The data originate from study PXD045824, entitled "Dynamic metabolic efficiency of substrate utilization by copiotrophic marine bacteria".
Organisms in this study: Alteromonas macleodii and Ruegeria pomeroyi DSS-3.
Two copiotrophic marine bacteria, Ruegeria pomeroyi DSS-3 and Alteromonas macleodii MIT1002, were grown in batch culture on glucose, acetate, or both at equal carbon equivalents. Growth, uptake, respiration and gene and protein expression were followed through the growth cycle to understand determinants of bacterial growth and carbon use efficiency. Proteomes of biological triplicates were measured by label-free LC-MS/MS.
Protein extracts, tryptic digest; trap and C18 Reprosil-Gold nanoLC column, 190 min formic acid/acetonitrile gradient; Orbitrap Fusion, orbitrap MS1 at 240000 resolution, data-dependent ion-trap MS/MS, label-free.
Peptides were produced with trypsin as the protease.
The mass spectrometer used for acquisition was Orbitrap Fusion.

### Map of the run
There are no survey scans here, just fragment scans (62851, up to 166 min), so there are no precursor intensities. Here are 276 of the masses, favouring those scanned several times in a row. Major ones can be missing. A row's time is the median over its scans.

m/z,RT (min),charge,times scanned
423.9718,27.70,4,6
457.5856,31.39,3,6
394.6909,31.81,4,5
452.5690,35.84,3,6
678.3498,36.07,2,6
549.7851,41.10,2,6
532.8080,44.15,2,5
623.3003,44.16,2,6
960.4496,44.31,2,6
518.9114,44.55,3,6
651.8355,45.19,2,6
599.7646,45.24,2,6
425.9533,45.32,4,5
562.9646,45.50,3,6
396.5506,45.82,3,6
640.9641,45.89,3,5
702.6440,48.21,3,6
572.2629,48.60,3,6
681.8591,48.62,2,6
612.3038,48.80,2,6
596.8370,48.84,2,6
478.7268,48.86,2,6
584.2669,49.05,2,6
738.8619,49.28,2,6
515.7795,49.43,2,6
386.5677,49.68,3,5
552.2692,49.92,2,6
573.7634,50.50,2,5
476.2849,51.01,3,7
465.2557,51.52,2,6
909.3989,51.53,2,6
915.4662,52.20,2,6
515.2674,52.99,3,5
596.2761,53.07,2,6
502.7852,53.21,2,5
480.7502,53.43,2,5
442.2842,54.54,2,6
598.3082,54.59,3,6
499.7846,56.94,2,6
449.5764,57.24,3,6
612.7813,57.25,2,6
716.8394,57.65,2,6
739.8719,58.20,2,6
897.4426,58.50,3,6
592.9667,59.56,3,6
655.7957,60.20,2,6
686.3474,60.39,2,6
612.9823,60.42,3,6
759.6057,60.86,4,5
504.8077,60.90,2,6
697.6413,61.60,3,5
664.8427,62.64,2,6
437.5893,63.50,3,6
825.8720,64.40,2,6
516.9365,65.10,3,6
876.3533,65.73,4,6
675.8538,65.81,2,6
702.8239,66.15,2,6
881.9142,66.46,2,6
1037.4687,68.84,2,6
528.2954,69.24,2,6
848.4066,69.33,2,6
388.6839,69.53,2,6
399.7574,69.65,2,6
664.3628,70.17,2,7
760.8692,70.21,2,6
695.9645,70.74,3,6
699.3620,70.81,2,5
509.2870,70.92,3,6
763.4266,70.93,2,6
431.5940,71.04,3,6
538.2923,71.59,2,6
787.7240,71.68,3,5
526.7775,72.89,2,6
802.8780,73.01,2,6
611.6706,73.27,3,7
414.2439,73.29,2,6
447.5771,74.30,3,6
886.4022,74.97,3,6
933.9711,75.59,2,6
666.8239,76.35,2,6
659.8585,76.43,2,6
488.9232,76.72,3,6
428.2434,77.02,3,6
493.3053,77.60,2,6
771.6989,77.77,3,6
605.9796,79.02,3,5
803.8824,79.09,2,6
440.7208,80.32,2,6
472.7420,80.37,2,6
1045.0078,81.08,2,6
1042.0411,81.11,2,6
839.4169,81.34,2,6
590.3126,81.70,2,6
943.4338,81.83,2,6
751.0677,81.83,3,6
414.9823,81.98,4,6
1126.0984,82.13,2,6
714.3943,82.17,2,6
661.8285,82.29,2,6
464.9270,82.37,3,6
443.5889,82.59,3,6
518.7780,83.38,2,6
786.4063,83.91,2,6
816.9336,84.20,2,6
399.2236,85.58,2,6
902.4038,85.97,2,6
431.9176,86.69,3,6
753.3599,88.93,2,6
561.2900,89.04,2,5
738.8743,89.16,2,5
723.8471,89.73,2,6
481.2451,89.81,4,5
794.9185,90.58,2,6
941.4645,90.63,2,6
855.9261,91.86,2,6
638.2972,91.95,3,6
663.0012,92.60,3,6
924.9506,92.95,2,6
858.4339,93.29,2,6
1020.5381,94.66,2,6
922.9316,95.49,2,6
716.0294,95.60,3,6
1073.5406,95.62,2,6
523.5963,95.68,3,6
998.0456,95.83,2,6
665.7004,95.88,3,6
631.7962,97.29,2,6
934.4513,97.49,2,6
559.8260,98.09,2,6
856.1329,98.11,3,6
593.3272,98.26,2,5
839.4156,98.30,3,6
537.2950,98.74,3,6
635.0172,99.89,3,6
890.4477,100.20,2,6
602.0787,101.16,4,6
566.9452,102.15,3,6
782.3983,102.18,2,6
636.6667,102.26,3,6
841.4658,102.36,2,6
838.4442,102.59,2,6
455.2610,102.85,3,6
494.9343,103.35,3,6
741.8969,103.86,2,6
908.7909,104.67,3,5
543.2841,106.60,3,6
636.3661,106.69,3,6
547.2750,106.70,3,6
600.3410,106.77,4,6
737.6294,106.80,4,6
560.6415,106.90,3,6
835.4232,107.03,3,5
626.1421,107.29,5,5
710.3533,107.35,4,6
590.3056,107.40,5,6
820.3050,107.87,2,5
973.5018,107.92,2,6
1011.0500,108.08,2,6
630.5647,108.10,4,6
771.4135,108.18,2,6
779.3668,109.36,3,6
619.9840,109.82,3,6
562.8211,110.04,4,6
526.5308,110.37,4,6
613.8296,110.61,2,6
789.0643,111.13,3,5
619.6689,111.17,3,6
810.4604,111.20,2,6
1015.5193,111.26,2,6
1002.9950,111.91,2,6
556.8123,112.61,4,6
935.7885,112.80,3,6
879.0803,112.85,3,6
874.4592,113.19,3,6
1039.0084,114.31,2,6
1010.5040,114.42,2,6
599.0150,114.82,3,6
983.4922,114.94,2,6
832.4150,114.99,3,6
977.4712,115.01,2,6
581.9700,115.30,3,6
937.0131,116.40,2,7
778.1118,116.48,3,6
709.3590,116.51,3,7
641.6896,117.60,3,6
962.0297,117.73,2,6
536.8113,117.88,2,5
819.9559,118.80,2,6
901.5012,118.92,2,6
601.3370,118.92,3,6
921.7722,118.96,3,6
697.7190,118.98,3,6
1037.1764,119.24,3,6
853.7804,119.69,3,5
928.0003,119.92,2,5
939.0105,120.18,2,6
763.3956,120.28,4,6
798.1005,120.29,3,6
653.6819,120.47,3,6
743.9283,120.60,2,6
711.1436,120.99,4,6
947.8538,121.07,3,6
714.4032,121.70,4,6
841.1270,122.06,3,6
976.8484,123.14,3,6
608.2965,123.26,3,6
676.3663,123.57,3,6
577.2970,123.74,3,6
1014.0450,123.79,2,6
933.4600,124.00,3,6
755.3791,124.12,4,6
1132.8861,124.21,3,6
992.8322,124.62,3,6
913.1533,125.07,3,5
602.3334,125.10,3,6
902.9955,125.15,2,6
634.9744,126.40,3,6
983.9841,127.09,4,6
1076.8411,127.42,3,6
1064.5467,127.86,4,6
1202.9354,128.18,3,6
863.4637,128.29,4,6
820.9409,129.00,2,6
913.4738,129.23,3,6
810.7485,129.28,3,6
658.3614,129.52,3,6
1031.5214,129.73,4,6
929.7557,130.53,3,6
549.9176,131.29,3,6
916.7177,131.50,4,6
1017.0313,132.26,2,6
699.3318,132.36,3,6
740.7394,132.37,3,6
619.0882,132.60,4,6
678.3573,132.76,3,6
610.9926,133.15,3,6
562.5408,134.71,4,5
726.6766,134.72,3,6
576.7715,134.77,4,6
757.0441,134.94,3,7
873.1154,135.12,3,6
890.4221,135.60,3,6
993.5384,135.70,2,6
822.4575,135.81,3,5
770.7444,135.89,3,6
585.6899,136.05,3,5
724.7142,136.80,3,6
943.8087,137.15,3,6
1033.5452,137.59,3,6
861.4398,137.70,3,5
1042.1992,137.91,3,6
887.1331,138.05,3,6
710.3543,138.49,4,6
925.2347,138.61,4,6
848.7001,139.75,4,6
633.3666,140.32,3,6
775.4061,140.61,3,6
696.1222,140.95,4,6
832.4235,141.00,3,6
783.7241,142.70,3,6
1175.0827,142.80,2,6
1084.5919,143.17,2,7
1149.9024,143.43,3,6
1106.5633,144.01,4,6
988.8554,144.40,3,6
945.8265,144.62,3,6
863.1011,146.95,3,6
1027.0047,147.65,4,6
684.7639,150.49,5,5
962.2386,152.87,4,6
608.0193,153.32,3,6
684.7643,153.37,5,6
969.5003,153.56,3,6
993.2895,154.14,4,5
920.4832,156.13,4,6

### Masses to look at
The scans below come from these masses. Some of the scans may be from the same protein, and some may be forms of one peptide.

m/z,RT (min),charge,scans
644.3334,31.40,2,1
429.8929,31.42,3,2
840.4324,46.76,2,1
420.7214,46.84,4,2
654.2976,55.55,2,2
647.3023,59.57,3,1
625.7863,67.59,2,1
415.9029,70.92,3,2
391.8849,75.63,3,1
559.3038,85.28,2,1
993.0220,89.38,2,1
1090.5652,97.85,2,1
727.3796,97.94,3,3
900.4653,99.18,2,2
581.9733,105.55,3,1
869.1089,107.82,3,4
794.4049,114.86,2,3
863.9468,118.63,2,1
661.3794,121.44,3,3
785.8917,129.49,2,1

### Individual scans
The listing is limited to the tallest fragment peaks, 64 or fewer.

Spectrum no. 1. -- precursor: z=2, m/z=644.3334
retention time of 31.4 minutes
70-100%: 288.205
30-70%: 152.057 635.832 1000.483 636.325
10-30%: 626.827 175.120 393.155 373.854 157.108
Sequence: RGPSDKTEELR, possible
Peaks accounted for:
* 175.120 = y1
* 288.205 = y2
* 1000.483 = b9
* 157.108 = y1-H2O
* 635.832 = prec-NH3^2

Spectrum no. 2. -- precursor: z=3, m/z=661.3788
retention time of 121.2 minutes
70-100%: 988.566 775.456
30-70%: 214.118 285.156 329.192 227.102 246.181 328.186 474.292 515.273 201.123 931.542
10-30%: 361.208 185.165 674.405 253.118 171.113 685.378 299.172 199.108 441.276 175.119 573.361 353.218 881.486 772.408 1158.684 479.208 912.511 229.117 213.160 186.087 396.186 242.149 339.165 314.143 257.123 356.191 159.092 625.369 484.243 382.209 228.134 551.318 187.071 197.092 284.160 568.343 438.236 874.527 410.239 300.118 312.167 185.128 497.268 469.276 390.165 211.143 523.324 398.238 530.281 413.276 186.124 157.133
Sequence: VNALGIGAQGLGGVTTVLDVK, confident
Peaks accounted for:
* 246.181 = y2
* 361.208 = y3
* 474.292 = y4
* 573.361 = y5
* 674.405 = y6
* 775.456 = y7
* 874.527 = y8
* 931.542 = y9
* 988.566 = y10
* 1158.684 = y12
* 214.118 = b2
* 285.156 = b3
* 398.238 = b4
* 568.343 = b6
* 625.369 = b7
* 881.486 = b10
* 329.192 = y6-NH3^2
* 197.092 = b2-NH3
* 438.236 = b5-NH3
* 551.318 = b6-NH3
* 186.124 = a2
* 157.133 = int(AL-CO)
* 171.113 = int(LG)
* 185.128 = int(AL)
* 185.165 = int(VL-CO)
* 186.087 = int(NA)
* 201.123 = int(VT)
* 213.160 = int(VL)
* 228.134 = int(GIG)
* 229.117 = int(LD)
* 242.149 = int(ALG)
* 257.123 = int(GAQ)
* 299.172 = int(NAL)
* 314.143 = int(GAQG)
* 328.186 = int(VLD)
* 356.191 = int(NALG)

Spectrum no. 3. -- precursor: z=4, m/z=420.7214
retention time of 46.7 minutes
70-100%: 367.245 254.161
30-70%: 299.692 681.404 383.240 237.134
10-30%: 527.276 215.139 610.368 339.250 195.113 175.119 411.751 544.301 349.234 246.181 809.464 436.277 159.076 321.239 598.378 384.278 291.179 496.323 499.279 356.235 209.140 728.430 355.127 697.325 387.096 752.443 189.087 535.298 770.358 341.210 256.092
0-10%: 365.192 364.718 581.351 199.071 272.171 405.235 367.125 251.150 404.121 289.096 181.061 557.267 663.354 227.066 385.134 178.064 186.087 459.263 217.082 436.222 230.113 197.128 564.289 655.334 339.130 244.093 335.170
Sequence: RPIC[Carbamidomethyl]QDTGAANIHVK, confident
Peaks accounted for:
* 246.181 = y2
* 383.240 = y3
* 496.323 = y4
* 610.368 = y5
* 681.404 = y6
* 752.443 = y7
* 809.464 = y8
* 405.235 = y8^2
* 254.161 = b2
* 367.245 = b3
* 527.276 = b4
* 655.334 = b5
* 770.358 = b6
* 237.134 = b2-NH3
* 349.234 = b3-H2O
* 175.119 = b3-H2O^2
* 339.250 = a3
* 499.279 = a4
* 159.076 = int(TG)
* 186.087 = int(AN)
* 189.087 = int(DT-CO)
* 199.071 = int(DT-H2O)
* 217.082 = int(DT)
* 230.113 = int(TGA)
* 244.093 = int(QD)
* 251.150 = int(IH)
* 289.096 = int(C[Carbamidomethyl]Q)
* 365.192 = int(NIH)
* 404.121 = int(C[Carbamidomethyl]QD)

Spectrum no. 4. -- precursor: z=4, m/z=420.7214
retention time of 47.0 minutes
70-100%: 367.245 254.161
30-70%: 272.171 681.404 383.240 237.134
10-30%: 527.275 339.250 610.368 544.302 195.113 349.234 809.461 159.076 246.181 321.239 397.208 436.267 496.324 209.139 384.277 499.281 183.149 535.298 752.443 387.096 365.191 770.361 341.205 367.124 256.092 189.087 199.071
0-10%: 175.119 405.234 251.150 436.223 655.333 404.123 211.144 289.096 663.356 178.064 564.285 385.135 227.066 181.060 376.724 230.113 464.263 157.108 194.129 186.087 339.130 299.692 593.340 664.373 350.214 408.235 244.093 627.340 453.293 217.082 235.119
Same precursor as scan 3 and at about the same time. The peaks in common include that scan's y2, y3, y4, y5, y6, y7, y8 and y8^2.
Sequence: RPIC[Carbamidomethyl]QDTGAANIHVK, confident
Peaks accounted for:
* 246.181 = y2
* 383.240 = y3
* 496.324 = y4
* 610.368 = y5
* 681.404 = y6
* 341.205 = y6^2
* 752.443 = y7
* 376.724 = y7^2
* 809.461 = y8
* 405.234 = y8^2
* 254.161 = b2
* 367.245 = b3
* 527.275 = b4
* 655.333 = b5
* 770.361 = b6
* 593.340 = y5-NH3
* 664.373 = y6-NH3
* 237.134 = b2-NH3
* 349.234 = b3-H2O
* 175.119 = b3-H2O^2
* 339.250 = a3
* 499.281 = a4
* 627.340 = a5
* 159.076 = int(TG)
* 183.149 = int(PI-CO)
* 186.087 = int(AN)
* 189.087 = int(DT-CO)
* 199.071 = int(DT-H2O)
* 211.144 = int(PI)
* 217.082 = int(DT)
* 230.113 = int(TGA)
* 244.093 = int(QD)
* 251.150 = int(IH)
* 289.096 = int(C[Carbamidomethyl]Q)
* 365.191 = int(NIH)
* 404.123 = int(C[Carbamidomethyl]QD)
* 464.263 = int(NIHV)

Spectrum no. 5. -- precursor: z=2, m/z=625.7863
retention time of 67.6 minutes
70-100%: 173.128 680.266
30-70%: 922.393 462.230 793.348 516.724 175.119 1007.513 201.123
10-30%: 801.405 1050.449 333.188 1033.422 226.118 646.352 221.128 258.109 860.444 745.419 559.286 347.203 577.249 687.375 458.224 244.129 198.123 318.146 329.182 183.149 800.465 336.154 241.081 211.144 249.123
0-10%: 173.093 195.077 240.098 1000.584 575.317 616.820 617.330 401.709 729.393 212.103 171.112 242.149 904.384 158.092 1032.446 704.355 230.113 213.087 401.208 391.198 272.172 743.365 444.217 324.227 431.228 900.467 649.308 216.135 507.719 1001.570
Sequence: SLQEICDEGTR, confident
Peaks accounted for:
* 175.119 = y1
* 333.188 = y3
* 462.230 = y4
* 680.266 = y6
* 793.348 = y7
* 922.393 = y8
* 1050.449 = y9
* 201.123 = b2
* 329.182 = b3
* 458.224 = b4
* 158.092 = y1-NH3
* 444.217 = y4-H2O
* 904.384 = y8-H2O
* 1032.446 = y9-H2O
* 1033.422 = y9-NH3
* 516.724 = y9-H2O^2
* 173.128 = a2
* 230.113 = int(QE-CO)
* 240.098 = int(QE-H2O)
* 242.149 = int(LQ)
* 258.109 = int(QE)

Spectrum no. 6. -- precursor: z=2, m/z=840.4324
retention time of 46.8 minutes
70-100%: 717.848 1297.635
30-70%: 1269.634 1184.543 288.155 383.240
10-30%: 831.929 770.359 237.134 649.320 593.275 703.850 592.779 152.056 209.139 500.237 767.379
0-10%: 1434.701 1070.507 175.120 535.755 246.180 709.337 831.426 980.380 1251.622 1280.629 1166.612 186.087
Same neutral mass as scan 3, at another charge and at about the same time. The peaks in common include scan 3's b6, y2 and y3.
Sequence: RPIC[Carbamidomethyl]QDTGAANIHVK, confident
Peaks accounted for:
* 246.180 = y2
* 383.240 = y3
* 770.359 = b6
* 500.237 = b9^2
* 1070.507 = b10
* 535.755 = b10^2
* 1184.543 = b11
* 592.779 = b11^2
* 1297.635 = b12
* 649.320 = b12^2
* 1434.701 = b13
* 717.848 = b13^2
* 767.379 = b14^2
* 237.134 = b2-NH3
* 709.337 = b13-NH3^2
* 1269.634 = a12
* 831.426 = prec-H2O^2
* 831.929 = prec-NH3^2
* 186.087 = int(AN)
* 593.275 = b11^2 isotope

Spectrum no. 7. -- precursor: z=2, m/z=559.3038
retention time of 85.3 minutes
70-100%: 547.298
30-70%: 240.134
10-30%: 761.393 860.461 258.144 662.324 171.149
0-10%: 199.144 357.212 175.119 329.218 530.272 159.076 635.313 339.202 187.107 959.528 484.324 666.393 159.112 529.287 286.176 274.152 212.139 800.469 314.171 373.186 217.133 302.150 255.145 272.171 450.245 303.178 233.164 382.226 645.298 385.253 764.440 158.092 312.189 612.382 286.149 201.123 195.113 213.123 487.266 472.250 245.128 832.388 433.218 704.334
Sequence: ASVVVDPFGAR, confident
Peaks accounted for:
* 175.119 = y1
* 303.178 = y3
* 450.245 = y4
* 547.298 = y5
* 274.152 = y5^2
* 662.324 = y6
* 761.393 = y7
* 860.461 = y8
* 959.528 = y9
* 159.076 = b2
* 258.144 = b3
* 357.212 = b4
* 158.092 = y1-NH3
* 286.149 = y3-NH3
* 433.218 = y4-NH3
* 530.272 = y5-NH3
* 645.298 = y6-NH3
* 240.134 = b3-H2O
* 339.202 = b4-H2O
* 329.218 = a4
* 159.112 = int(SV-CO)
* 171.149 = int(VV-CO)
* 187.107 = int(SV)
* 199.144 = int(VV)
* 217.133 = int(PF-CO)
* 245.128 = int(PF)
* 286.176 = int(SVV)
* 302.150 = int(PFG)
* 314.171 = int(VVD)
* 373.186 = int(PFGA)
Apparently also in the isolation window: LGLRPEPISTQVIPR/3 at m/z 559.33, with y2 272.171, y3 385.253, y4 484.324, y5 612.382, b6 666.393

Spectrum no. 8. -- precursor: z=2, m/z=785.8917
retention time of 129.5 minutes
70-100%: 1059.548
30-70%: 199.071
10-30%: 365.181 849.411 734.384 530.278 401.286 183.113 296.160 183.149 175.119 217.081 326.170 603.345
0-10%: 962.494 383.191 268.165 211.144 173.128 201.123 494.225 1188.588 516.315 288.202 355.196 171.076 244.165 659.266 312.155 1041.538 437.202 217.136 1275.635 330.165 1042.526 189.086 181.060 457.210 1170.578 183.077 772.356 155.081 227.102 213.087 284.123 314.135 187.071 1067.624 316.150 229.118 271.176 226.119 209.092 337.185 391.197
Sequence: [Gln->pyro-Glu]-QALSEPLDMSDLLR, confident
Peaks accounted for:
* 175.119 = y1
* 288.202 = y2
* 401.286 = y3
* 516.315 = y4
* 603.345 = y5
* 734.384 = y6
* 849.411 = y7
* 962.494 = y8
* 1059.548 = y9
* 530.278 = y9^2
* 1188.588 = y10
* 183.077 = b2
* 296.160 = b3
* 383.191 = b4
* 271.176 = y2-NH3
* 1041.538 = y9-H2O
* 1042.526 = y9-NH3
* 1170.578 = y10-H2O
* 365.181 = b4-H2O
* 494.225 = b5-H2O
* 155.081 = a2
* 268.165 = a3
* 355.196 = a4
* 173.128 = int(LS-CO)
* 183.113 = int(LS-H2O)
* 183.149 = int(PL-CO)
* 189.086 = int(SE-CO)
* 199.071 = int(SE-H2O)
* 201.123 = int(LS)
* 209.092 = int(EP-H2O)
* 211.144 = int(PL)
* 217.081 = int(SE)
* 227.102 = int(EP)
* 229.118 = int(LD)
* 312.155 = int(LSE-H2O)
* 314.135 = int(SEP)
* 316.150 = int(SDL)
* 326.170 = int(PLD)
* 330.165 = int(LSE)
* 457.210 = int(PLDM)
* 659.266 = int(PLDMSD)

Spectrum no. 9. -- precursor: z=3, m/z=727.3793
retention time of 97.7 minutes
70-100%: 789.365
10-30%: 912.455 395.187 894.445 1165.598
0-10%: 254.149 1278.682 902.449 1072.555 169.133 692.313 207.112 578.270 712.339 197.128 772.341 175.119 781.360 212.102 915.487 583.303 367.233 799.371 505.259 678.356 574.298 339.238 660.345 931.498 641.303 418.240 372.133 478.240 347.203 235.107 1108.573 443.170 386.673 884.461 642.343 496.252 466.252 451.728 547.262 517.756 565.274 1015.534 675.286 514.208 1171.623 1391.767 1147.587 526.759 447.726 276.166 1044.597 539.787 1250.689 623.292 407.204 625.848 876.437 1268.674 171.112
Sequence: SFPTHAASLPVGLIPNC[Carbamidomethyl]AATR, confident
Peaks accounted for:
* 175.119 = y1
* 276.166 = y2
* 347.203 = y3
* 418.240 = y4
* 578.270 = y5
* 692.313 = y6
* 789.365 = y7
* 395.187 = y7^2
* 902.449 = y8
* 451.728 = y8^2
* 1015.534 = y9
* 1072.555 = y10
* 1171.623 = y11
* 1268.674 = y12
* 235.107 = b2
* 641.303 = b6
* 712.339 = b7
* 799.371 = b8
* 912.455 = b9
* 505.259 = b10^2
* 1108.573 = b11
* 1165.598 = b12
* 583.303 = b12^2
* 1278.682 = b13
* 1391.767 = b14
* 675.286 = y6-NH3
* 772.341 = y7-NH3
* 386.673 = y7-NH3^2
* 623.292 = b6-H2O
* 781.360 = b8-H2O
* 894.445 = b9-H2O
* 447.726 = b9-H2O^2
* 496.252 = b10-H2O^2
* 1147.587 = b12-H2O
* 574.298 = b12-H2O^2
* 207.112 = a2
* 884.461 = a9
* 1250.689 = a13
* 169.133 = int(PV-CO)
* 171.112 = int(GL)
* 197.128 = int(PV)
* 212.102 = int(PN)
* 254.149 = int(PVG)
* 367.233 = int(LPVG)
* 372.133 = int(PNC[Carbamidomethyl])
* 407.204 = int(PTHA)
* 443.170 = int(PNC[Carbamidomethyl]A)
* 478.240 = int(PTHAA)
* 514.208 = int(PNC[Carbamidomethyl]AA)
* 565.274 = int(PTHAAS)

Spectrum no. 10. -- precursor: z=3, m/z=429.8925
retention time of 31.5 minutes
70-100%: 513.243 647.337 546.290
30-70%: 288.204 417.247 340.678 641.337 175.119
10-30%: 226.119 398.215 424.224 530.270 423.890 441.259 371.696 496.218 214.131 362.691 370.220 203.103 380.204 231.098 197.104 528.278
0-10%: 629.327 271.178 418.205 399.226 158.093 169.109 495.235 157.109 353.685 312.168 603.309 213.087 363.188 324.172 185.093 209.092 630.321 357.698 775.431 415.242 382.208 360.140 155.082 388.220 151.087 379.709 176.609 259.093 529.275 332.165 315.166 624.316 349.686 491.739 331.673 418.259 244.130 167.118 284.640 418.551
Sequence: RGPSDKTEELR, confident
Peaks accounted for:
* 175.119 = y1
* 288.204 = y2
* 417.247 = y3
* 546.290 = y4
* 647.337 = y5
* 324.172 = y5^2
* 775.431 = y6
* 388.220 = y6^2
* 214.131 = b2
* 398.215 = b4
* 513.243 = b5
* 641.337 = b6
* 371.696 = b7^2
* 157.109 = y1-H2O
* 158.093 = y1-NH3
* 271.178 = y2-NH3
* 528.278 = y4-H2O
* 629.327 = y5-H2O
* 315.166 = y5-H2O^2
* 379.709 = y6-NH3^2
* 197.104 = b2-NH3
* 380.204 = b4-H2O
* 495.235 = b5-H2O
* 496.218 = b5-NH3
* 624.316 = b6-NH3
* 312.168 = b6-H2O^2
* 362.691 = b7-H2O^2
* 491.739 = b9-H2O^2
* 370.220 = a4
* 423.890 = prec-H2O^3
* 155.082 = int(GP)
* 185.093 = int(PS)
* 203.103 = int(TE-CO)
* 213.087 = int(TE-H2O)
* 231.098 = int(TE)
* 244.130 = int(DK)
* 259.093 = int(EE)
* 360.140 = int(TEE)
* 424.224 = prec-H2O^3 isotope

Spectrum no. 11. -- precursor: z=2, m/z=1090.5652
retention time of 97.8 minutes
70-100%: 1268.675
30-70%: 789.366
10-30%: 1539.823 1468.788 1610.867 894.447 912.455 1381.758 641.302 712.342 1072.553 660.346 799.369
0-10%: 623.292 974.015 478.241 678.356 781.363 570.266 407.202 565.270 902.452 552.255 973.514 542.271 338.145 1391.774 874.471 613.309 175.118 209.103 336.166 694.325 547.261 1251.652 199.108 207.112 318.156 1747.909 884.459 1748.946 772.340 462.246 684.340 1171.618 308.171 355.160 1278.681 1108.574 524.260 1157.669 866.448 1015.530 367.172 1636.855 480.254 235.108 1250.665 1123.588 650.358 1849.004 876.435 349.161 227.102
The same neutral mass as scan 9, in a different charge state and at about the same time. Shared peaks include that scan's b14, y1, y7, y8, y9, y10, y11 and y12.
Sequence: SFPTHAASLPVGLIPNC[Carbamidomethyl]AATR, confident
Peaks accounted for:
* 175.118 = y1
* 789.366 = y7
* 902.452 = y8
* 1015.530 = y9
* 1072.553 = y10
* 1171.618 = y11
* 1268.675 = y12
* 1381.758 = y13
* 1468.788 = y14
* 1539.823 = y15
* 1610.867 = y16
* 1747.909 = y17
* 874.471 = y17^2
* 973.514 = y19^2
* 235.108 = b2
* 570.266 = b5
* 641.302 = b6
* 712.342 = b7
* 799.369 = b8
* 912.455 = b9
* 1108.574 = b11
* 1278.681 = b13
* 1391.774 = b14
* 772.340 = y7-NH3
* 1250.665 = y12-H2O
* 1251.652 = y12-NH3
* 552.255 = b5-H2O
* 623.292 = b6-H2O
* 694.325 = b7-H2O
* 781.363 = b8-H2O
* 894.447 = b9-H2O
* 207.112 = a2
* 542.271 = a5
* 613.309 = a6
* 684.340 = a7
* 884.459 = a9
* 199.108 = int(PT)
* 209.103 = int(HA)
* 318.156 = int(PTH-H2O)
* 336.166 = int(PTH)
* 367.172 = int(HAAS)
* 407.202 = int(PTHA)
* 478.241 = int(PTHAA)
* 565.270 = int(PTHAAS)
* 974.015 = y19^2 isotope

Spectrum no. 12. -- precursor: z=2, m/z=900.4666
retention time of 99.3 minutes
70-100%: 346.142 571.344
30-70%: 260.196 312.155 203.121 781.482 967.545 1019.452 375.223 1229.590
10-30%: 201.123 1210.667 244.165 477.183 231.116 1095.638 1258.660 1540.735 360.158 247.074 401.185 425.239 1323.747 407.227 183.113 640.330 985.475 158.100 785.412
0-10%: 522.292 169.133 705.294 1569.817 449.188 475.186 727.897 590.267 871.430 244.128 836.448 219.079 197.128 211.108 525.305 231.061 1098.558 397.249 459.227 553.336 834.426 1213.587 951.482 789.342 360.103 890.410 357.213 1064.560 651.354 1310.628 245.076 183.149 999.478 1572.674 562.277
Sequence: MVDMLDKGEPLPVDLK, confident
Peaks accounted for:
* 260.196 = y2
* 375.223 = y3
* 571.344 = y5
* 781.482 = y7
* 967.545 = y9
* 1095.638 = y10
* 1210.667 = y11
* 1323.747 = y12
* 727.897 = y13^2
* 1569.817 = y14
* 785.412 = y14^2
* 231.116 = b2
* 346.142 = b3
* 477.183 = b4
* 590.267 = b5
* 705.294 = b6
* 890.410 = b8
* 1019.452 = b9
* 1229.590 = b11
* 1540.735 = b14
* 357.213 = y3-H2O
* 553.336 = y5-H2O
* 203.121 = a2
* 449.188 = a4
* 169.133 = int(PV-CO)
* 197.128 = int(PV)
* 219.079 = int(DM-CO)
* 244.128 = int(DK)
* 247.074 = int(DM)
* 312.155 = int(PVD)
* 360.158 = int(DML)
* 425.239 = int(LPVD)
* 459.227 = int(VDML)
* 475.186 = int(DMLD)
* 522.292 = int(PLPVD)
Apparently also in the isolation window: EVDDEDLNGYLMYPK/2 at m/z 900.90, with y2 244.165, y3 407.227, y5 651.354, y8 985.475, y9 1098.558, y10 1213.587

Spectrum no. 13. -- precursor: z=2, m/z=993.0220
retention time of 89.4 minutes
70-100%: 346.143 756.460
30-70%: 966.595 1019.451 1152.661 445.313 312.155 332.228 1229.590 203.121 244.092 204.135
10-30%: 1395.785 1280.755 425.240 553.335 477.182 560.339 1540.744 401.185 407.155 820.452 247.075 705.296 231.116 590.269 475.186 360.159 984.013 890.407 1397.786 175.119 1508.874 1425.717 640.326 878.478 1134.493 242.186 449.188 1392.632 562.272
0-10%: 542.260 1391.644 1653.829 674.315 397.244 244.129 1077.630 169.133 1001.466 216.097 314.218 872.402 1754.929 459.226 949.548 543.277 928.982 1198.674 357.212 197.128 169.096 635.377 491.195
Against scan 12, the neutral mass is about 185.11 Da heavier. Recurring here: scan 12's b3, b4, b5, b6, b8, b9, b11 and b14. Shifted by that mass: scan 12's y2 to 445.313 (y4 here), y3 to 560.339 (y5 here), y5 to 756.460 (y7 here), y7 to 966.595 (y9 here), y9 to 1152.661 (y11 here).
Sequence: MVDMLDKGEPLPVDLKGK, confident
Peaks accounted for:
* 204.135 = y2
* 332.228 = y3
* 445.313 = y4
* 560.339 = y5
* 756.460 = y7
* 966.595 = y9
* 1152.661 = y11
* 1280.755 = y12
* 1395.785 = y13
* 1508.874 = y14
* 820.452 = y15^2
* 1754.929 = y16
* 231.116 = b2
* 346.143 = b3
* 477.182 = b4
* 590.269 = b5
* 705.296 = b6
* 890.407 = b8
* 1019.451 = b9
* 1229.590 = b11
* 1425.717 = b13
* 1540.744 = b14
* 1653.829 = b15
* 314.218 = y3-H2O
* 1077.630 = y10-H2O
* 872.402 = b8-H2O
* 203.121 = a2
* 449.188 = a4
* 562.272 = a5
* 984.013 = prec-H2O^2
* 169.133 = int(PV-CO)
* 197.128 = int(PV)
* 242.186 = int(LK)
* 244.129 = int(DK)
* 247.075 = int(DM)
* 312.155 = int(PVD)
* 357.212 = int(LDK)
* 360.159 = int(DML)
* 425.240 = int(LPVD)
* 459.226 = int(VDML)
* 475.186 = int(DMLD)
* 553.335 = int(PVDLK)
* 635.377 = int(PLPVDL)

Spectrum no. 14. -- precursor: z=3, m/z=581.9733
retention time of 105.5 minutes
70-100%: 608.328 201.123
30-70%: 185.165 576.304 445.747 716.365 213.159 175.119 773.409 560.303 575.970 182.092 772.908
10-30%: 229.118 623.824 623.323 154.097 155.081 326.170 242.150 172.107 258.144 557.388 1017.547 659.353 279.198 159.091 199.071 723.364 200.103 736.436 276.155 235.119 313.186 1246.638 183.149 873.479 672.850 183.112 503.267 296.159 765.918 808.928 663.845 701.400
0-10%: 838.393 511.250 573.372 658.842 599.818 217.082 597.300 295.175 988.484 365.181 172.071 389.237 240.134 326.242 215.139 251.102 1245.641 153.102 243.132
Sequence: QALSEPLDMSDLLRR, confident
Peaks accounted for:
* 175.119 = y1
* 557.388 = y4
* 279.198 = y4^2
* 445.747 = y7^2
* 608.328 = y10^2
* 672.850 = y11^2
* 716.365 = y12^2
* 772.908 = y13^2
* 200.103 = b2
* 313.186 = b3
* 988.484 = y8-NH3
* 599.818 = y10-NH3^2
* 663.845 = y11-H2O^2
* 182.092 = b2-H2O
* 295.175 = b3-H2O
* 296.159 = b3-NH3
* 511.250 = b5-H2O
* 172.107 = a2
* 575.970 = prec-H2O^3
* 183.112 = int(LS-H2O)
* 199.071 = int(SE-H2O)
* 201.123 = int(LS)
* 217.082 = int(SE)
* 229.118 = int(LD)
* 326.170 = int(PLD)
* 576.304 = prec-H2O^3 isotope
* 773.409 = y13^2 isotope
Apparently also in the isolation window: VLLVAPMSGHYATLLR/3 at m/z 581.00, with b2 213.159, b3 326.242, y5 573.372, y6 736.436, y9 1017.547, y11 1245.641

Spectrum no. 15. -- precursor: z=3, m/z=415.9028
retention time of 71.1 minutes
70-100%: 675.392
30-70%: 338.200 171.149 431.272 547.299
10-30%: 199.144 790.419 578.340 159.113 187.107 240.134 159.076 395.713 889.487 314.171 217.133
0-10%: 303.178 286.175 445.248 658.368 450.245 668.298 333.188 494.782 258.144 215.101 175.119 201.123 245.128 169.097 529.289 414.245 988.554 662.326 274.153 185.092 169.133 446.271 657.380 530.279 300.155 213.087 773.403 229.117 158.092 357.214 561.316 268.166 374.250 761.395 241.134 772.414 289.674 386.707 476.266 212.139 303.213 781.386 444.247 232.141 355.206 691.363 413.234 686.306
Compared with scan 7, this peptide measures about 128.09 Da heavier. Recurring here: that scan's b2, b3 and b4. Moved by the same mass, divided by the ion's charge: scan 7's y1 to 303.213 (y2 here), y3 to 431.272 (y4 here), y4 to 578.340 (y5 here), y5 to 675.392 (y6 here), y5^2 to 338.200 (y6^2 here).
Sequence: ASVVVDPFGARK, confident
Peaks accounted for:
* 303.213 = y2
* 374.250 = y3
* 431.272 = y4
* 578.340 = y5
* 289.674 = y5^2
* 675.392 = y6
* 338.200 = y6^2
* 790.419 = y7
* 395.713 = y7^2
* 889.487 = y8
* 445.248 = y8^2
* 988.554 = y9
* 494.782 = y9^2
* 159.076 = b2
* 258.144 = b3
* 357.214 = b4
* 414.245 = y4-NH3
* 561.316 = y5-NH3
* 658.368 = y6-NH3
* 772.414 = y7-H2O
* 386.707 = y7-H2O^2
* 240.134 = b3-H2O
* 159.113 = int(SV-CO)
* 169.097 = int(SV-H2O)
* 171.149 = int(VV-CO)
* 185.092 = int(DP-CO)
* 187.107 = int(SV)
* 199.144 = int(VV)
* 213.087 = int(DP)
* 215.101 = int(VD)
* 217.133 = int(PF-CO)
* 245.128 = int(PF)
* 268.166 = int(SVV-H2O)
* 286.175 = int(SVV)
* 314.171 = int(VVD)
* 529.289 = int(PFGAR)
* 241.134 = b3-H2O isotope

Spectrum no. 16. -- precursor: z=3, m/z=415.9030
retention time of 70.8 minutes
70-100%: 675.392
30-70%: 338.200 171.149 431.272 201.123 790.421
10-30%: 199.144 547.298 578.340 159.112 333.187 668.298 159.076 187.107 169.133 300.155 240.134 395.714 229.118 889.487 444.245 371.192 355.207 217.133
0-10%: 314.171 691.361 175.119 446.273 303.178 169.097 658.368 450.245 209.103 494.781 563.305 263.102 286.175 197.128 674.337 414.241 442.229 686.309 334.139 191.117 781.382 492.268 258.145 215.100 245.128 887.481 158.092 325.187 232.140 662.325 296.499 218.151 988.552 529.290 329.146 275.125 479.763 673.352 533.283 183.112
The same precursor as scan 15 and at about the same time. The peaks in common include scan 15's y5, y6, y6^2, y7, y7^2, y8, y9 and y9^2.
Sequence: ASVVVDPFGARK, confident
Peaks accounted for:
* 431.272 = y4
* 578.340 = y5
* 675.392 = y6
* 338.200 = y6^2
* 790.421 = y7
* 395.714 = y7^2
* 889.487 = y8
* 988.552 = y9
* 494.781 = y9^2
* 159.076 = b2
* 258.145 = b3
* 414.241 = y4-NH3
* 658.368 = y6-NH3
* 240.134 = b3-H2O
* 286.175 = int(SVV)
* 314.171 = int(VVD)
* 529.290 = int(PFGAR)
Apparently also in the isolation window: DLAAAFDAPVQAHHAK/4 at m/z 416.21, with y2 218.151, b2 229.118, b3 300.155, y3 355.207, b4 371.192, b5 442.229, y4 492.268, y5 563.305, y6 691.361, y8 887.481

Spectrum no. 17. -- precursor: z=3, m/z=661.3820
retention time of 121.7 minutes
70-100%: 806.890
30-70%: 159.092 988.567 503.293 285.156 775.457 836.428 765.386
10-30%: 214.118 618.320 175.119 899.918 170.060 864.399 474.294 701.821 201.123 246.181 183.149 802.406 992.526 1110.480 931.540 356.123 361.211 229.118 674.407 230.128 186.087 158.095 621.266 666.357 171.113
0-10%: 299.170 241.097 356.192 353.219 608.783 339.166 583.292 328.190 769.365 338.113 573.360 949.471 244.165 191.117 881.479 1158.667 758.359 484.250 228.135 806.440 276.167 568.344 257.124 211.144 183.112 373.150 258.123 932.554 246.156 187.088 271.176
Same precursor as scan 2. Recurring here: scan 2's y3, y4, y5, y6, y7, y9, y10 and y12.
Sequence: VNALGIGAQGLGGVTTVLDVK, confident
Peaks accounted for:
* 246.181 = y2
* 361.211 = y3
* 474.294 = y4
* 573.360 = y5
* 674.407 = y6
* 775.457 = y7
* 931.540 = y9
* 988.567 = y10
* 1158.667 = y12
* 214.118 = b2
* 285.156 = b3
* 568.344 = b6
* 881.479 = b10
* 228.135 = int(GIG)
* 257.124 = int(GAQ)
* 299.170 = int(NAL)
* 356.192 = int(NALG)

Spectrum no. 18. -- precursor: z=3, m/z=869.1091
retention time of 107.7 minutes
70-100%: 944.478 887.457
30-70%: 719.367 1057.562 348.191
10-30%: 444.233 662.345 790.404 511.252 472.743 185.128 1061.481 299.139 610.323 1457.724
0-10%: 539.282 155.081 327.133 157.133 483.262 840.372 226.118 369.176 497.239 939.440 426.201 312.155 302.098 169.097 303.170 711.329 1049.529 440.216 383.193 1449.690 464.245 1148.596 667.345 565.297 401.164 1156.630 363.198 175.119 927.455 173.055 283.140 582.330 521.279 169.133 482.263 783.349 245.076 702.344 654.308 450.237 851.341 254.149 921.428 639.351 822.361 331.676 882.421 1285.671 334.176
Sequence: AIYYVGPVDAVGDEVIGPAGPTTSTR, confident
Peaks accounted for:
* 175.119 = y1
* 363.198 = y3
* 464.245 = y4
* 565.297 = y5
* 662.345 = y6
* 331.676 = y6^2
* 719.367 = y7
* 790.404 = y8
* 887.457 = y9
* 444.233 = y9^2
* 944.478 = y10
* 472.743 = y10^2
* 1057.562 = y11
* 1156.630 = y12
* 1285.671 = y13
* 1457.724 = y15
* 185.128 = b2
* 348.191 = b3
* 511.252 = b4
* 610.323 = b5
* 667.345 = b6
* 1049.529 = b10
* 1148.596 = b11
* 1449.690 = b14
* 702.344 = y7-NH3
* 927.455 = y10-NH3
* 157.133 = a2
* 483.262 = a4
* 582.330 = a5
* 639.351 = a6
* 155.081 = int(GP)
* 169.097 = int(PA)
* 173.055 = int(GD)
* 226.118 = int(GPA)
* 245.076 = int(DE)
* 254.149 = int(VGP)
* 283.140 = int(GPAG)
* 299.139 = int(YY-CO)
* 302.098 = int(GDE)
* 312.155 = int(PVD)
* 327.133 = int(YY)
* 369.176 = int(GPVD)
* 383.193 = int(PVDA)
* 401.164 = int(VGDE)
* 426.201 = int(YYV)
* 440.216 = int(IYY)
* 482.263 = int(PVDAV)
* 539.282 = int(IYYV)

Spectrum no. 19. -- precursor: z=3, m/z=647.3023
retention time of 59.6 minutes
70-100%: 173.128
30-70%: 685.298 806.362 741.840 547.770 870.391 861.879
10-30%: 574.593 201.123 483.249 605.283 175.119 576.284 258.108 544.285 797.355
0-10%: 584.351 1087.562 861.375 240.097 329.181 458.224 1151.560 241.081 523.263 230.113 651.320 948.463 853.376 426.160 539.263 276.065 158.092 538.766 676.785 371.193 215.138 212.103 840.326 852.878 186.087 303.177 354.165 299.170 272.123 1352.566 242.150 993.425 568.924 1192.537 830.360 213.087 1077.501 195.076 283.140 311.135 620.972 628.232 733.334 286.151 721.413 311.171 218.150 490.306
Against scan 5, the neutral mass is about 689.33 Da heavier. Shared peaks include scan 5's b2, b3, b4 and y1.
Sequence: SLQEIC[Carbamidomethyl]DEGTRQGYQR, confident
Peaks accounted for:
* 175.119 = y1
* 303.177 = y2
* 523.263 = y4
* 651.320 = y5
* 483.249 = y8^2
* 547.770 = y9^2
* 605.283 = y10^2
* 685.298 = y11^2
* 741.840 = y12^2
* 806.362 = y13^2
* 870.391 = y14^2
* 201.123 = b2
* 329.181 = b3
* 458.224 = b4
* 158.092 = y1-NH3
* 286.151 = y2-NH3
* 948.463 = y8-NH3
* 1077.501 = y9-NH3
* 538.766 = y9-H2O^2
* 1192.537 = y10-NH3
* 1352.566 = y11-NH3
* 676.785 = y11-NH3^2
* 733.334 = y12-NH3^2
* 797.355 = y13-H2O^2
* 861.879 = y14-NH3^2
* 311.171 = b3-H2O
* 173.128 = a2
* 186.087 = int(QG)
* 230.113 = int(QE-CO)
* 240.097 = int(QE-H2O)
* 242.150 = int(LQ)
* 258.108 = int(QE)
* 276.065 = int(C[Carbamidomethyl]D)
* 371.193 = int(LQE)
* 539.263 = y9-H2O^2 isotope

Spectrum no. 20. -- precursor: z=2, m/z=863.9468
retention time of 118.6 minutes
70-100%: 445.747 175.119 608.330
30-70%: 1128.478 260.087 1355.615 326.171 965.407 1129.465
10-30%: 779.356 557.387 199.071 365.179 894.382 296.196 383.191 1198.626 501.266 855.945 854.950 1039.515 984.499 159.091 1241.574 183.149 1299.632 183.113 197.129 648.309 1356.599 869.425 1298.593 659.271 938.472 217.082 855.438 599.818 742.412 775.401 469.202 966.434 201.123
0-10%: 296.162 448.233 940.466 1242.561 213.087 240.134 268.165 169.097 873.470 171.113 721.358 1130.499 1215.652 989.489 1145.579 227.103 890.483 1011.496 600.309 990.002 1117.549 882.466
Compared with scan 14, the neutral mass is about 17.02 Da lighter. The peaks in common include that scan's y1, y4, y7^2 and y10^2. Shifted by that mass: that scan's b3 to 296.162.
Sequence: [Gln->pyro-Glu]-QALSEPLDMSDLLRR, probable
Peaks accounted for:
* 175.119 = y1
* 557.387 = y4
* 890.483 = y7
* 445.747 = y7^2
* 1215.652 = y10
* 608.330 = y10^2
* 296.162 = b3
* 383.191 = b4
* 742.412 = y6-NH3
* 873.470 = y7-NH3
* 1198.626 = y10-NH3
* 599.818 = y10-NH3^2
* 365.179 = b4-H2O
* 268.165 = a3
* 855.438 = prec-NH3^2
* 326.171 = int(PLD)
* 659.271 = int(PLDMSD)
* 855.945 = prec-NH3^2 isotope

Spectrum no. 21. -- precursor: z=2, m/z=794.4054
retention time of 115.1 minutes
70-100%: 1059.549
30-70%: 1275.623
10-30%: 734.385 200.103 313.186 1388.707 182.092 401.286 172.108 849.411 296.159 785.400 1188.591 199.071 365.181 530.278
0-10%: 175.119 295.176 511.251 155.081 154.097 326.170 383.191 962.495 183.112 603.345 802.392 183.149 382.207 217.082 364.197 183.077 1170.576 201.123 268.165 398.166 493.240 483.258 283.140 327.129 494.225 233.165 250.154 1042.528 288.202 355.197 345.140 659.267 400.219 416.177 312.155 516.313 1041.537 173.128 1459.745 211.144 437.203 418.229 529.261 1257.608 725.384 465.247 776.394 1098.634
Relative to scan 8, this peptide measures about 17.03 Da heavier. Shared peaks include scan 8's y4, y5, y6, y7, y8, y9, y9^2 and y10. Moved by the same mass: that scan's b2 to 200.103, b3 to 313.186, b4 to 400.219.
Sequence: QALSEPLDMSDLLR, confident
Peaks accounted for:
* 175.119 = y1
* 288.202 = y2
* 401.286 = y3
* 516.313 = y4
* 603.345 = y5
* 734.385 = y6
* 849.411 = y7
* 962.495 = y8
* 1059.549 = y9
* 530.278 = y9^2
* 1188.591 = y10
* 1275.623 = y11
* 1388.707 = y12
* 1459.745 = y13
* 200.103 = b2
* 313.186 = b3
* 400.219 = b4
* 529.261 = b5
* 1041.537 = y9-H2O
* 1042.528 = y9-NH3
* 1170.576 = y10-H2O
* 1257.608 = y11-H2O
* 182.092 = b2-H2O
* 183.077 = b2-NH3
* 295.176 = b3-H2O
* 296.159 = b3-NH3
* 382.207 = b4-H2O
* 383.191 = b4-NH3
* 511.251 = b5-H2O
* 172.108 = a2
* 785.400 = prec-H2O^2
* 173.128 = int(LS-CO)
* 183.112 = int(LS-H2O)
* 183.149 = int(PL-CO)
* 199.071 = int(SE-H2O)
* 201.123 = int(LS)
* 211.144 = int(PL)
* 217.082 = int(SE)
* 326.170 = int(PLD)
* 659.267 = int(PLDMSD)

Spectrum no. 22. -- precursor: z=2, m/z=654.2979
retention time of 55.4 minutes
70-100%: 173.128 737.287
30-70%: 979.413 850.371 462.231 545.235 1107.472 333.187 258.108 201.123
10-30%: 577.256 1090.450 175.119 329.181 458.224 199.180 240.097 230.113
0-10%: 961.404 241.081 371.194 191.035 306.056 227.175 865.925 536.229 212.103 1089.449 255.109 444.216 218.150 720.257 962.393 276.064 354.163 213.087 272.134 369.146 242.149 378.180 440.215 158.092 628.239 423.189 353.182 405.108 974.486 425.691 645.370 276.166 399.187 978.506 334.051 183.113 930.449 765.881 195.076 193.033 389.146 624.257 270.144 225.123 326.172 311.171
Against scan 5, the neutral mass is about 57.02 Da heavier. The peaks in common include that scan's b2, b3, b4, y1, y3 and y4. Moved by the same mass: scan 5's y6 to 737.287, y7 to 850.371, y8 to 979.413, y9 to 1107.472.
Sequence: SLQEIC[Carbamidomethyl]DEGTR, confident
Peaks accounted for:
* 175.119 = y1
* 276.166 = y2
* 333.187 = y3
* 462.231 = y4
* 577.256 = y5
* 737.287 = y6
* 369.146 = y6^2
* 850.371 = y7
* 425.691 = y7^2
* 979.413 = y8
* 1107.472 = y9
* 201.123 = b2
* 329.181 = b3
* 458.224 = b4
* 158.092 = y1-NH3
* 444.216 = y4-H2O
* 720.257 = y6-NH3
* 961.404 = y8-H2O
* 962.393 = y8-NH3
* 1090.450 = y9-NH3
* 545.235 = y9-H2O^2
* 183.113 = b2-H2O
* 311.171 = b3-H2O
* 440.215 = b4-H2O
* 173.128 = a2
* 230.113 = int(QE-CO)
* 240.097 = int(QE-H2O)
* 242.149 = int(LQ)
* 258.108 = int(QE)
* 276.064 = int(C[Carbamidomethyl]D)
* 353.182 = int(LQE-H2O)
* 371.194 = int(LQE)
* 389.146 = int(IC[Carbamidomethyl]D)
* 405.108 = int(C[Carbamidomethyl]DE)

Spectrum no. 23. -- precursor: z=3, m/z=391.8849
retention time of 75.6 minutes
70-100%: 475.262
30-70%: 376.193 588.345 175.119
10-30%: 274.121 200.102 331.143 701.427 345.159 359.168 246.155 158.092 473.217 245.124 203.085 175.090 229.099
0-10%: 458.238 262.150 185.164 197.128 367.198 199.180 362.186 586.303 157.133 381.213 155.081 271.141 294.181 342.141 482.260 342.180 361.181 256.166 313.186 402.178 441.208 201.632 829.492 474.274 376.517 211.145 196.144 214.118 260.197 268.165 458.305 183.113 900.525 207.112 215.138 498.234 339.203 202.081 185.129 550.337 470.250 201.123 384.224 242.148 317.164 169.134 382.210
Sequence: AAMAQILVNSR, confident
Peaks accounted for:
* 175.119 = y1
* 262.150 = y2
* 376.193 = y3
* 475.262 = y4
* 588.345 = y5
* 701.427 = y6
* 829.492 = y7
* 900.525 = y8
* 274.121 = b3
* 345.159 = b4
* 473.217 = b5
* 586.303 = b6
* 158.092 = y1-NH3
* 245.124 = y2-NH3
* 359.168 = y3-NH3
* 458.238 = y4-NH3
* 317.164 = a4
* 175.090 = int(AM-CO)
* 200.102 = int(AQ)
* 202.081 = int(NS)
* 203.085 = int(AM)
* 214.118 = int(VN)
* 242.148 = int(QI)
* 313.186 = int(AQI)
* 331.143 = int(MAQ)
* 402.178 = int(AMAQ)

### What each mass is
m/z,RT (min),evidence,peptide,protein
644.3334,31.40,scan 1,RGPSDKTEELR (uncertain),"Fumarate hydratase class I (Q5LTB6), if the peptide is right"
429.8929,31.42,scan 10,RGPSDKTEELR,Fumarate hydratase class I (Q5LTB6)
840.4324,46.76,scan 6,RPIC[Carbamidomethyl]QDTGAANIHVK,Fumarate hydratase class I (Q5LTB6)
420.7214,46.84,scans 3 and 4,RPIC[Carbamidomethyl]QDTGAANIHVK,Fumarate hydratase class I (Q5LTB6)
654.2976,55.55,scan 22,SLQEIC[Carbamidomethyl]DEGTR,Fumarate hydratase class I (Q5LTB6)
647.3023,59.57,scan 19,SLQEIC[Carbamidomethyl]DEGTRQGYQR,Fumarate hydratase class I (Q5LTB6)
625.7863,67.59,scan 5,SLQEICDEGTR,Fumarate hydratase class I (Q5LTB6)
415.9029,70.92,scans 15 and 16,ASVVVDPFGARK,Fumarate hydratase class I (Q5LTB6)
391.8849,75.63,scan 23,AAMAQILVNSR,Fumarate hydratase class I (Q5LTB6)
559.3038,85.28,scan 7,ASVVVDPFGAR,Fumarate hydratase class I (Q5LTB6)
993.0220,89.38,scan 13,MVDMLDKGEPLPVDLKGK,Fumarate hydratase class I (Q5LTB6)
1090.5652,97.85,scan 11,SFPTHAASLPVGLIPNC[Carbamidomethyl]AATR,Fumarate hydratase class I (Q5LTB6)
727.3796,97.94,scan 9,SFPTHAASLPVGLIPNC[Carbamidomethyl]AATR,Fumarate hydratase class I (Q5LTB6)
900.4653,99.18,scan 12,MVDMLDKGEPLPVDLK,Fumarate hydratase class I (Q5LTB6)
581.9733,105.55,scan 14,QALSEPLDMSDLLRR,Fumarate hydratase class I (Q5LTB6)
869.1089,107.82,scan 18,AIYYVGPVDAVGDEVIGPAGPTTSTR,Fumarate hydratase class I (Q5LTB6)
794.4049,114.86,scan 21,QALSEPLDMSDLLR,Fumarate hydratase class I (Q5LTB6)
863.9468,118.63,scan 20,[Gln->pyro-Glu]-QALSEPLDMSDLLRR,Fumarate hydratase class I (Q5LTB6)
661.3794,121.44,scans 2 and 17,VNALGIGAQGLGGVTTVLDVK,Fumarate hydratase class I (Q5LTB6)
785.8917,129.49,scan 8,[Gln->pyro-Glu]-QALSEPLDMSDLLR,Fumarate hydratase class I (Q5LTB6)

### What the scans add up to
- Scans 2, 3, 4, 5, 6, 7, 8, 9, 10, 11, 12, 13, 14, 15, 16, 17, 18, 19, 20, 21, 22 and 23: 14 peptides of Fumarate hydratase class I (SPO1498, Q5LTB6). These scans cover residues 46-56, 63-77, 89-104, 111-122, 206-230, 237-257, 260-280 and 353-396 of its 502 residues. Scan 1 may belong here too.